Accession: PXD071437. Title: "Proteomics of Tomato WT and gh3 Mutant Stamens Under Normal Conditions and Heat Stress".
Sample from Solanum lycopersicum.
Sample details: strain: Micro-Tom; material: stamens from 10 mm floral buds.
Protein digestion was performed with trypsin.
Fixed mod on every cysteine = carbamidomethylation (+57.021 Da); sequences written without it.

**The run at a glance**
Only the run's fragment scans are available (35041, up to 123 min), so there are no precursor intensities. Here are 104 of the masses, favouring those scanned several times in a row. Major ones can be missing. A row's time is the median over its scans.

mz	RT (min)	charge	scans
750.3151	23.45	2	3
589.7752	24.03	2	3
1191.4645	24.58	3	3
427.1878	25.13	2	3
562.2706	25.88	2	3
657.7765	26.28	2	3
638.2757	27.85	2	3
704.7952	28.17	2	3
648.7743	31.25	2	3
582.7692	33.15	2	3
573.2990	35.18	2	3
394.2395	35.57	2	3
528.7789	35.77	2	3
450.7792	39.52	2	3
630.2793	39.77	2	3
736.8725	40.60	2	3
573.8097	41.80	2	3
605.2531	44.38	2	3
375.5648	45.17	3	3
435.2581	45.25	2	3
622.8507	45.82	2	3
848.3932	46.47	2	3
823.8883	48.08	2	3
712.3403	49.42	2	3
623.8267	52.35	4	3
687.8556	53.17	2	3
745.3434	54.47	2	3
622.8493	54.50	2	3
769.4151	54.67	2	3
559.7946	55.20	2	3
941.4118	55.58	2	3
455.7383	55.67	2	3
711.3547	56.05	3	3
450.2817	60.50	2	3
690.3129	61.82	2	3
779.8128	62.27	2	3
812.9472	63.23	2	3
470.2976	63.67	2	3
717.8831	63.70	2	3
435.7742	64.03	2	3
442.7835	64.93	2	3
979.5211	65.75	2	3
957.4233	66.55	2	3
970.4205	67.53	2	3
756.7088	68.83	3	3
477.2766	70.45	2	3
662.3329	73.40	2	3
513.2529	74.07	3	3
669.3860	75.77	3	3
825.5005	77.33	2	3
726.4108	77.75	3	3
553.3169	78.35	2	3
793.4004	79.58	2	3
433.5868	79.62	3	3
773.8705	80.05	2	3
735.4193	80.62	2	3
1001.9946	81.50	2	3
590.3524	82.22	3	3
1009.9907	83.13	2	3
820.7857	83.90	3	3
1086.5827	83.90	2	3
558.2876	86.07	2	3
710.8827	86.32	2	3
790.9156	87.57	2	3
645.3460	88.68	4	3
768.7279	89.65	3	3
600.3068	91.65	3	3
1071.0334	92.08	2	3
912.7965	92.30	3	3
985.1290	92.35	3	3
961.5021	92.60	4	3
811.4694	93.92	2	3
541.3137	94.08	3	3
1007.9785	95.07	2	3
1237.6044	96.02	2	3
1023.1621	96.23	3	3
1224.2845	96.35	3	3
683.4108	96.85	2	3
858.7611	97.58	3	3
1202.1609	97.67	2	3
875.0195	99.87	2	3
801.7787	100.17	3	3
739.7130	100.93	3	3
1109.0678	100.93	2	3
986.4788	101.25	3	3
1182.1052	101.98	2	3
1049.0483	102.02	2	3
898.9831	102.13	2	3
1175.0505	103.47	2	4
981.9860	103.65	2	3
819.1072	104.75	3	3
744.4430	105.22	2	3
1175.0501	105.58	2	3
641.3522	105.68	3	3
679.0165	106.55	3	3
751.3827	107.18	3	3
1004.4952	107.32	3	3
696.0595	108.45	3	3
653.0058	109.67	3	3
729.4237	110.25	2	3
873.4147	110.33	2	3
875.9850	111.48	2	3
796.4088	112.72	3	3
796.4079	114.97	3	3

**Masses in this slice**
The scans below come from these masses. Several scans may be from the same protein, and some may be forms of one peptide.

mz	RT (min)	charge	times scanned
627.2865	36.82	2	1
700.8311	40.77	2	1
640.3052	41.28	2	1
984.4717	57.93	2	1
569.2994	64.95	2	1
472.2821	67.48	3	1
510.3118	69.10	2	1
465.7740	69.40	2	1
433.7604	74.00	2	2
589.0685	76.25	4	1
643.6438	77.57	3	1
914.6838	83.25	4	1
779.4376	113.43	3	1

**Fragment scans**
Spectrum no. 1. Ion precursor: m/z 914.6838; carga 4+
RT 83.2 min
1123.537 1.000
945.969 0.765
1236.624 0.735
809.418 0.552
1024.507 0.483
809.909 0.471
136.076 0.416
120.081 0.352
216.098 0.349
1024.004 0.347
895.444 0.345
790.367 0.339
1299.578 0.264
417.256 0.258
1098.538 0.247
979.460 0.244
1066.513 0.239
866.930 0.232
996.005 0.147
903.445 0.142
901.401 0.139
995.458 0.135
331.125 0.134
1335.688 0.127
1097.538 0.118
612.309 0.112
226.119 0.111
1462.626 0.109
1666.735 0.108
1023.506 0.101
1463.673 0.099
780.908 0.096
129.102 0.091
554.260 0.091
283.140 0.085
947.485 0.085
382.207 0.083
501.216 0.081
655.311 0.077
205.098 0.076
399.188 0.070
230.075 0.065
Assignments:
* 120.081 = immonium F
* 129.102 = y1-H2O
* 136.076 = immonium Y
* 205.098 = int. FG
* 216.098 = b2
* 226.119 = int. PQ
* 230.075 = int. ND
* 283.140 = int. GPQ
* 331.125 = b3
* 382.207 = int. GPQV
* 399.188 = int. PVSD
* 417.256 = y3
* 780.908 = y13++
* 790.367 = y6
* 809.418 = y14++
* 866.930 = y15++
* 895.444 = y16++
* 901.401 = b8
* 903.445 = y7
* 945.969 = y17++
* 1024.004 = y19++
* 1024.507 = y19++ M+1
* 1066.513 = y8
* 1123.537 = y9
* 1236.624 = y10
* 1299.578 = b12
* 1335.688 = y11
* 1462.626 = b13
* 1666.735 = b15
Putative peptide: TNDEEVGRPVSDYFGVTGDGPQVIGYIEEDNRK
ID confidence: firm
Other contenders: n/a
From: protein disulfide-isomerase (LOC101261717, A0A3Q7H0A4)

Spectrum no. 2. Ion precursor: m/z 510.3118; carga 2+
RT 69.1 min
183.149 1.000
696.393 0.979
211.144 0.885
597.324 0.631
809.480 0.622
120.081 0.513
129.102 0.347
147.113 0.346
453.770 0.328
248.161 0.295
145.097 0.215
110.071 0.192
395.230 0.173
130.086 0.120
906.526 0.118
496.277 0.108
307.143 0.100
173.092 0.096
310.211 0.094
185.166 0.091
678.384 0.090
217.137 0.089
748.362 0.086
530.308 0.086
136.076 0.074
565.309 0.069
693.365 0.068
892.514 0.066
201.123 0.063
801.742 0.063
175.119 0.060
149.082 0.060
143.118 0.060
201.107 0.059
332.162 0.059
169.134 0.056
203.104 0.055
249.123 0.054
Assignments:
* 120.081 = immonium F
* 129.102 = y1-H2O
* 130.086 = y1-NH3
* 147.113 = y1
* 183.149 = a2
* 201.123 = int. VT
* 203.104 = int. TT
* 211.144 = b2
* 248.161 = y2
* 249.123 = int. TF
* 310.211 = int. PLV
* 395.230 = y3
* 453.770 = y8++
* 496.277 = y4
* 597.324 = y5
* 678.384 = y6-H2O
* 696.393 = y6
* 809.480 = y7
* 906.526 = y8
Putative peptide: LPLVTTFTK
ID confidence: firm
Other contenders: n/a
From: protein disulfide-isomerase (LOC101261717, A0A3Q7H0A4)

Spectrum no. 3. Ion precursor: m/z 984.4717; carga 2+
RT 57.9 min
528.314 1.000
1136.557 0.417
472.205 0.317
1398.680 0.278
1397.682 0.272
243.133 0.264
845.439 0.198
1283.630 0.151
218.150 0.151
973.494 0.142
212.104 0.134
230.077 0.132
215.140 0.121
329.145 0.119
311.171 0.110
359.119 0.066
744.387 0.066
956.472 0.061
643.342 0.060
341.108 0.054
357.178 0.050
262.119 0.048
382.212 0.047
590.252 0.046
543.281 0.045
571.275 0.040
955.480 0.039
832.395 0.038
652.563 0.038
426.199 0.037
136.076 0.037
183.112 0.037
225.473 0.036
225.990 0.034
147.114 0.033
Assignments:
* 136.076 = immonium Y
* 147.114 = y1
* 212.104 = int. PN
* 215.140 = a2
* 218.150 = y2
* 230.077 = int. ND
* 243.133 = b2
* 262.119 = int. NF
* 311.171 = int. PNV
* 329.145 = int. NDV
* 341.108 = int. END-H2O
* 357.178 = b3
* 359.119 = int. END
* 382.212 = int. PNVA
* 426.199 = int. DPNV
* 472.205 = b4
* 528.314 = y5
* 543.281 = a5
* 571.275 = b5
* 643.342 = y6
* 744.387 = y7
* 832.395 = b7
* 845.439 = y8
* 955.480 = y9-H2O
* 956.472 = y9-NH3
* 973.494 = y9
* 1136.557 = y10
* 1283.630 = y11
* 1397.682 = y12
* 1398.680 = y12 M+1
Putative peptide: LENDVNFYQTTDPNVAK
ID confidence: firm
Other contenders: n/a
From: protein disulfide-isomerase (LOC101261717, A0A3Q7H0A4)

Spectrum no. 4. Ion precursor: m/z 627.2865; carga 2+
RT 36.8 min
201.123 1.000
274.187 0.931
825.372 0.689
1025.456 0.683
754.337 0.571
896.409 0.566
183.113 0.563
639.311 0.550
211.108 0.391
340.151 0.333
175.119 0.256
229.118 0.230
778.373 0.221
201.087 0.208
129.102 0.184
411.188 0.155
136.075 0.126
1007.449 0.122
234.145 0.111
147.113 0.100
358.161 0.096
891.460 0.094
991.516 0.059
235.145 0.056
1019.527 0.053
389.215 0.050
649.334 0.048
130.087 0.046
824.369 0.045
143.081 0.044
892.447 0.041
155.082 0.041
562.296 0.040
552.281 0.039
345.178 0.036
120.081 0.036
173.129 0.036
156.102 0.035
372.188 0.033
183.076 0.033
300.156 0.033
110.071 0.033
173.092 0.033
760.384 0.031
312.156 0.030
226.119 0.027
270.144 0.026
Assignments:
* 136.075 = immonium Y
* 143.081 = int. AA
* 173.092 = int. EA-CO
* 175.119 = y1
* 183.076 = int. EA-H2O
* 201.087 = int. EA
* 201.123 = a2
* 211.108 = b2-H2O
* 229.118 = b2
* 274.187 = y2
* 300.156 = int. VEA
* 340.151 = b3-H2O
* 358.161 = b3
* 372.188 = y3-NH3
* 389.215 = y3
* 411.188 = b4-H2O
* 552.281 = y4
* 639.311 = y5
* 754.337 = y6
* 825.372 = y7
* 896.409 = y8
* 1007.449 = y9-H2O
* 1025.456 = y9
Putative peptide: EVEAADSYDVR
ID confidence: firm
Other contenders: n/a
From: protein disulfide-isomerase (LOC101261717, A0A3Q7H0A4)

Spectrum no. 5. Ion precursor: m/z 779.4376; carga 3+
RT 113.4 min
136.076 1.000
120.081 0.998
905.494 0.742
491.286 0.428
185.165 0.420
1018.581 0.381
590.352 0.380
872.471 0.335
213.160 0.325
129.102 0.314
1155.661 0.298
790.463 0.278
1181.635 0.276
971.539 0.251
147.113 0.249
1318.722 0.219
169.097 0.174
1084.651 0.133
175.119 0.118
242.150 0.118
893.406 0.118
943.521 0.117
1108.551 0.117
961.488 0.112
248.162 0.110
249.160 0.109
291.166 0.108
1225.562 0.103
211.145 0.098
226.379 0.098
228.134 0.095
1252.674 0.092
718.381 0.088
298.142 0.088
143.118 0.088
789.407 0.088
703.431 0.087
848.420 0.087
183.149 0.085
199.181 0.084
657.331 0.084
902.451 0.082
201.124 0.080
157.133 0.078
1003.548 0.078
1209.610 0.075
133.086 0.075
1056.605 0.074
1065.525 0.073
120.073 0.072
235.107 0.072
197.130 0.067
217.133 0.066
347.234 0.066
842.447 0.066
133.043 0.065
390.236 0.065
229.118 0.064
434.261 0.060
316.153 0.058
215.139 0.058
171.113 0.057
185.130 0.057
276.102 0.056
Assignments:
* 129.102 = y1-H2O
* 136.076 = immonium Y
* 147.113 = y1
* 157.133 = int. LA-CO
* 185.130 = int. LA
* 185.165 = a2
* 197.130 = int. LT-H2O
* 201.124 = int. SL
* 213.160 = b2
* 215.139 = int. LT
* 229.118 = int. LD
* 235.107 = int. AY
* 248.162 = y2
* 347.234 = y3
* 434.261 = y4
* 491.286 = y5
* 590.352 = y6
* 703.431 = y7
* 790.463 = y8
* 872.471 = b8
* 905.494 = y9
* 943.521 = b18-NH3++
* 971.539 = b9
* 1003.548 = y19-NH3++
* 1018.581 = y10
* 1155.661 = b11
* 1181.635 = y11
* 1252.674 = y12
* 1318.722 = b12
Putative peptide: VLTSEDKVVLAYLDSLVGSVTK
ID confidence: firm
Other contenders: n/a
From: protein disulfide-isomerase (LOC101261717, A0A3Q7H0A4)

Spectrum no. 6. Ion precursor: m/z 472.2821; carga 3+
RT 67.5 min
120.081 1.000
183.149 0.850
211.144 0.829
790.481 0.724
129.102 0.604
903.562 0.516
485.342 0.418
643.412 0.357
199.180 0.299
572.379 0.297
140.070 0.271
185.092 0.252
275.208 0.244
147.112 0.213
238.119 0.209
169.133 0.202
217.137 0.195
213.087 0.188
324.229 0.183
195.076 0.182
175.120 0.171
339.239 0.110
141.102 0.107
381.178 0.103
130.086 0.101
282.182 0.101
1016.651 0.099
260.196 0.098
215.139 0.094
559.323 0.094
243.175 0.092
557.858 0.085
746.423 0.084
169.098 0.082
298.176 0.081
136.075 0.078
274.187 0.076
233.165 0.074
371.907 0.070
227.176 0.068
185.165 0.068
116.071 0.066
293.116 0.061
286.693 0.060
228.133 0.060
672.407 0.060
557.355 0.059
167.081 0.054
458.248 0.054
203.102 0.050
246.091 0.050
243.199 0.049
Assignments:
* 120.081 = immonium F
* 129.102 = y1-H2O
* 130.086 = y1-NH3
* 141.102 = int. AP-CO
* 147.112 = y1
* 167.081 = int. SP-H2O
* 169.098 = int. AP
* 183.149 = int. PL-CO
* 185.092 = int. SP
* 199.180 = int. LI-CO
* 203.102 = a2
* 211.144 = int. PL
* 213.087 = b2-H2O
* 227.176 = int. LI
* 243.175 = y4++
* 275.208 = y2
* 282.182 = int. APL
* 286.693 = y5++
* 298.176 = int. SPI
* 324.229 = int. PLI
* 339.239 = int. PIK
* 371.907 = y10+++
* 381.178 = b4-H2O
* 485.342 = y4
* 557.355 = y10++
* 572.379 = y5
* 643.412 = y6
* 790.481 = y7
* 903.562 = y8
* 1016.651 = y9
Putative peptide: ETAPLIFASPIKK
ID confidence: firm
Other contenders: n/a
From: protein disulfide-isomerase (LOC101261717, A0A3Q7H0A4)

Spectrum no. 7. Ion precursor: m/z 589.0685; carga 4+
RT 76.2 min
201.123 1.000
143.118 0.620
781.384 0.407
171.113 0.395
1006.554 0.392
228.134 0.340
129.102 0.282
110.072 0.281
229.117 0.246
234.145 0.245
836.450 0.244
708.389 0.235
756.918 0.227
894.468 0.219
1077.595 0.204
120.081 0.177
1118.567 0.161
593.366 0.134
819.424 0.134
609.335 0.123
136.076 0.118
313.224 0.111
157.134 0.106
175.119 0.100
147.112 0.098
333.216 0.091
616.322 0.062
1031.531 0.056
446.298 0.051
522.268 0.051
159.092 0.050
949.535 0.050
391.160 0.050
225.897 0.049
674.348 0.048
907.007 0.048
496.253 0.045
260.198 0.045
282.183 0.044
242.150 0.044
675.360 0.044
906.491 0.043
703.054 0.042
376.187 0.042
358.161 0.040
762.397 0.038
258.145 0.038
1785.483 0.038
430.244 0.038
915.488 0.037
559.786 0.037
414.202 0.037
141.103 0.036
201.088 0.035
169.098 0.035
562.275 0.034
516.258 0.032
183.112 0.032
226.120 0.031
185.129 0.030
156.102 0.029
Assignments:
* 110.072 = immonium H
* 136.076 = immonium Y
* 141.103 = int. PA-CO
* 143.118 = int. LG-CO
* 157.134 = int. AL-CO
* 169.098 = int. PA
* 171.113 = int. LG
* 175.119 = y1
* 185.129 = int. AL
* 201.088 = int. EA
* 201.123 = a2
* 229.117 = b2
* 242.150 = int. ALG
* 282.183 = int. PAL
* 358.161 = b3
* 496.253 = y4
* 516.258 = y9++
* 559.786 = y10++
* 609.335 = y5
* 616.322 = y11++
* 708.389 = y13++
* 756.918 = y14++
* 781.384 = y7
* 894.468 = y8
* 906.491 = y17++
* 1031.531 = y9
* 1118.567 = y10
Putative peptide: DIEALGNKPALISHIGDISYAR
ID confidence: firm
Other contenders: n/a
From: Purple acid phosphatase (LOC101250980, A0A3Q7FWW1)

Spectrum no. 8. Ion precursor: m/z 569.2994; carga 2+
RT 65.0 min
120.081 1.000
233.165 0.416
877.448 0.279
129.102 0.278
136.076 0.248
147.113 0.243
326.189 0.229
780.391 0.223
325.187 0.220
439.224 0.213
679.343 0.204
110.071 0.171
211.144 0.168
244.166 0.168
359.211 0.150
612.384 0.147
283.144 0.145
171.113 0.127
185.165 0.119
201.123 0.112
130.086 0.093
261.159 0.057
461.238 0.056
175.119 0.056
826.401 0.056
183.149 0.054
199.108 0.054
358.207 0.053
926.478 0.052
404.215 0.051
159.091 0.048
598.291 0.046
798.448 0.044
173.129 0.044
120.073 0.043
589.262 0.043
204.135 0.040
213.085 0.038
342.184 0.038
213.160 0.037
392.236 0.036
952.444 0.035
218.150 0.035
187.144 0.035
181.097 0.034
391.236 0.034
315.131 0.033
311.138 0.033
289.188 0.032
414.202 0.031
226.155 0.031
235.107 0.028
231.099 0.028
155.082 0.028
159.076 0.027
Assignments:
* 120.081 = immonium F
* 129.102 = y1-H2O
* 130.086 = y1-NH3
* 147.113 = y1
* 171.113 = int. PT-CO
* 181.097 = int. PT-H2O
* 199.108 = int. PT
* 201.123 = y2-NH3
* 218.150 = y2
* 233.165 = a2
* 261.159 = b2
* 289.188 = y3
* 315.131 = int. QDA
* 404.215 = y4
* 439.224 = y8++
* 589.262 = int. PTFQD
* 679.343 = y6
* 780.391 = y7
* 877.448 = y8
Putative peptide: LFPTFQDAAK
ID confidence: firm
Other contenders: n/a
From: protein disulfide-isomerase (LOC101261717, A0A3Q7H0A4)

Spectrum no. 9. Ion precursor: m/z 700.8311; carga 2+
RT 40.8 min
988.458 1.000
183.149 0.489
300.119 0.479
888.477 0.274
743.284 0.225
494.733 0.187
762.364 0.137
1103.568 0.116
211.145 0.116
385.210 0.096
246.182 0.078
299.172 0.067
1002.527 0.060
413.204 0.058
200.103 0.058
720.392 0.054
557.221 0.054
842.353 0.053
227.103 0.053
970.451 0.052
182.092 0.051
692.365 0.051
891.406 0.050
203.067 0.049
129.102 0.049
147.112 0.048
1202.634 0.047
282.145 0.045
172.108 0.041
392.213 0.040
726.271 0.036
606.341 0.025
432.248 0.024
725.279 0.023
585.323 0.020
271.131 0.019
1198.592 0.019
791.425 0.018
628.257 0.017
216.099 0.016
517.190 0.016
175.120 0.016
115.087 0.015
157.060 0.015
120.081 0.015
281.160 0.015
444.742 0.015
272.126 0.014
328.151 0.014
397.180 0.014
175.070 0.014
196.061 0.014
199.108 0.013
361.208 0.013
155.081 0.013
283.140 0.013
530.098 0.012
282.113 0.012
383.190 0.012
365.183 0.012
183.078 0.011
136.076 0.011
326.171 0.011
Assignments:
* 129.102 = y1-H2O
* 147.112 = y1
* 175.070 = a2
* 183.149 = int. PI-CO
* 199.108 = int. PE-CO
* 203.067 = b2
* 211.145 = int. PI
* 216.099 = int. TN
* 227.103 = int. PE
* 246.182 = y2
* 272.126 = a3
* 300.119 = b3
* 326.171 = int. DPI
* 328.151 = int. PET
* 361.208 = y3
* 385.210 = a4
* 413.204 = b4
* 432.248 = y4
* 494.733 = y9++
* 557.221 = int. PETND
* 628.257 = int. PETNDA
* 762.364 = y7
* 891.406 = y8
* 970.451 = y9-H2O
* 988.458 = y9
* 1198.592 = y11
Putative peptide: SDPIPETNDADVK
ID confidence: firm
Other contenders: n/a
From: protein disulfide-isomerase (LOC101261717, A0A3Q7H0A4)

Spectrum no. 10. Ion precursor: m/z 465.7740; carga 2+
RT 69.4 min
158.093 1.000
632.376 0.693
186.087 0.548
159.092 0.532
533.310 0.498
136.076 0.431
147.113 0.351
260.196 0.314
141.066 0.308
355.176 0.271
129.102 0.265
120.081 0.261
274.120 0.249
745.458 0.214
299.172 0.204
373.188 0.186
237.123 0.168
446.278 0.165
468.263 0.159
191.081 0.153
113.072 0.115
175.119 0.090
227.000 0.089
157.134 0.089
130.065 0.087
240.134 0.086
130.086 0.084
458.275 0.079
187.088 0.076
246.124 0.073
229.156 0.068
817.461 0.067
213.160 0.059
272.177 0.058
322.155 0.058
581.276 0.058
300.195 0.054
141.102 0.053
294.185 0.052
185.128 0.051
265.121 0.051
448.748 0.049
Assignments:
* 129.102 = y1-H2O
* 130.086 = y1-NH3
* 147.113 = y1
* 157.134 = int. AI-CO
* 158.093 = a2
* 159.092 = immonium W
* 185.128 = int. AI
* 186.087 = b2
* 213.160 = int. IV
* 246.124 = int. SW-CO
* 260.196 = y2
* 274.120 = int. SW
* 299.172 = b3
* 355.176 = int. VSW-H2O
* 373.188 = int. VSW
* 446.278 = y3
* 533.310 = y4
* 632.376 = y5
* 745.458 = y6
Putative peptide: NAIVSWIK
ID confidence: firm
Other contenders: n/a
From: protein disulfide-isomerase (LOC101261717, A0A3Q7H0A4)

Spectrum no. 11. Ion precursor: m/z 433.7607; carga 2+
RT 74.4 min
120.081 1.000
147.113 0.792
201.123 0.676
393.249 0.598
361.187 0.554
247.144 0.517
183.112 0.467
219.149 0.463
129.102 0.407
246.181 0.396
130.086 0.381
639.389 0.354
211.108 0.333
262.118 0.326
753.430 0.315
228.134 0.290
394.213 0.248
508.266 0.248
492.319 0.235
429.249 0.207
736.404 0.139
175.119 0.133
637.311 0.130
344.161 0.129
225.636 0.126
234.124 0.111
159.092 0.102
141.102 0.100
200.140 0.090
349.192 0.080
Assignments:
* 120.081 = immonium F
* 129.102 = y1-H2O
* 130.086 = y1-NH3
* 147.113 = y1
* 200.140 = a2
* 211.108 = b2-NH3
* 219.149 = int. FV-CO
* 228.134 = b2
* 234.124 = int. NF-CO
* 246.181 = y2
* 247.144 = int. FV
* 262.118 = int. NF
* 361.187 = int. NFV
* 393.249 = y3
* 394.213 = int. FVF
* 492.319 = y4
* 639.389 = y5
* 736.404 = y6-NH3
* 753.430 = y6
Putative peptide: LNFVFVK
ID confidence: firm
Other contenders: n/a
From: protein disulfide-isomerase (LOC101261717, A0A3Q7H0A4)

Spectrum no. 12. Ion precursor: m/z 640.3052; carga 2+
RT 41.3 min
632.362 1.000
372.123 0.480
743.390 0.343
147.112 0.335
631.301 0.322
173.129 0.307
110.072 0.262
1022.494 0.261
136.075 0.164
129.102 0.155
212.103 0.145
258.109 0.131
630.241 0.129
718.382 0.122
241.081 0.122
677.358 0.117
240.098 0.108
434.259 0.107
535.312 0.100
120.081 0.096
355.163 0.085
Assignments:
* 129.102 = y1-H2O
* 147.112 = y1
* 240.098 = b2-H2O
* 241.081 = b2-NH3
* 258.109 = b2
* 372.123 = b3-NH3
* 434.259 = y4
* 535.312 = y5
* 630.241 = b5-H2O
* 631.301 = precursor-H2O++
* 632.362 = y6
* 743.390 = y7-NH3
* 1022.494 = y9
Putative peptide: QEMMQPTSSIK
ID confidence: firm
Other contenders: n/a
From: Cysteine synthase (LOC101253940, A0A3Q7IDI1)

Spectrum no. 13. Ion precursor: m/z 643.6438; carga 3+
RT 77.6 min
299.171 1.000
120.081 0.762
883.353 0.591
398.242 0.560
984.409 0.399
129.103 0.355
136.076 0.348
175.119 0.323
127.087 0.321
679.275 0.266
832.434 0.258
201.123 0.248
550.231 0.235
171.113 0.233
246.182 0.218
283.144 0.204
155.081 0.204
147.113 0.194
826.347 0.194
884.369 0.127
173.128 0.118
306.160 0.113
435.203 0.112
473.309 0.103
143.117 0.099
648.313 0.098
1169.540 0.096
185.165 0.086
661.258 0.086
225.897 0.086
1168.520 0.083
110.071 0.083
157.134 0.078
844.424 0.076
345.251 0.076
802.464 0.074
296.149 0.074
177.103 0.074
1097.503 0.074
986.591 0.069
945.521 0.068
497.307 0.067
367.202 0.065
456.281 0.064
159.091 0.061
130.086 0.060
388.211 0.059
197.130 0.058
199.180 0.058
Assignments:
* 110.071 = immonium H
* 120.081 = immonium F
* 127.087 = a2
* 155.081 = b2
* 175.119 = y1
* 306.160 = y2
* 435.203 = y3
* 550.231 = y4
* 648.313 = b6
* 661.258 = y5-H2O
* 679.275 = y5
* 826.347 = y6
* 832.434 = b8
* 883.353 = y7
* 945.521 = b9
* 984.409 = y8
* 1097.503 = y9
* 1168.520 = y10
Putative peptide: GPEQVHLALTGFEDEMR
ID confidence: firm
Other contenders: n/a
From: Purple acid phosphatase (LOC101250980, A0A3Q7FWW1)

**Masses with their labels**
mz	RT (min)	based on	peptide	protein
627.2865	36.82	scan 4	EVEAADSYDVR	protein disulfide-isomerase (A0A3Q7H0A4)
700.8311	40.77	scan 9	SDPIPETNDADVK	protein disulfide-isomerase (A0A3Q7H0A4)
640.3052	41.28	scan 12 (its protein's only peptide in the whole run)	QEMMQPTSSIK	Cysteine synthase (A0A3Q7IDI1) (rests on one peptide)
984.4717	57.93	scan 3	LENDVNFYQTTDPNVAK	protein disulfide-isomerase (A0A3Q7H0A4)
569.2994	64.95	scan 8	LFPTFQDAAK	protein disulfide-isomerase (A0A3Q7H0A4)
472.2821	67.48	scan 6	ETAPLIFASPIKK	protein disulfide-isomerase (A0A3Q7H0A4)
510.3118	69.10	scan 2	LPLVTTFTK	protein disulfide-isomerase (A0A3Q7H0A4)
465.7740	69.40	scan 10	NAIVSWIK	protein disulfide-isomerase (A0A3Q7H0A4)
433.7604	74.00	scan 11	LNFVFVK	protein disulfide-isomerase (A0A3Q7H0A4)
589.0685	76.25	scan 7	DIEALGNKPALISHIGDISYAR	Purple acid phosphatase (A0A3Q7FWW1)
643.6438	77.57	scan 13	GPEQVHLALTGFEDEMR	Purple acid phosphatase (A0A3Q7FWW1)
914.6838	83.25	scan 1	TNDEEVGRPVSDYFGVTGDGPQVIGYIEEDNRK	protein disulfide-isomerase (A0A3Q7H0A4)
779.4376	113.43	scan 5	VLTSEDKVVLAYLDSLVGSVTK	protein disulfide-isomerase (A0A3Q7H0A4)

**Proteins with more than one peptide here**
- Scans 1, 2, 3, 4, 5, 6, 8, 9, 10 and 11: 10 peptides of protein disulfide-isomerase (LOC101261717, A0A3Q7H0A4). These scans cover residues 135-145, 168-175, 194-215, 223-239, 283-304, 318-327, 333-372 and 403-415 of its 547 residues.
- Scans 7 and 13: 2 peptides of Purple acid phosphatase (LOC101250980, A0A3Q7FWW1). These scans cover residues 143-159 and 289-310 of its 648 residues.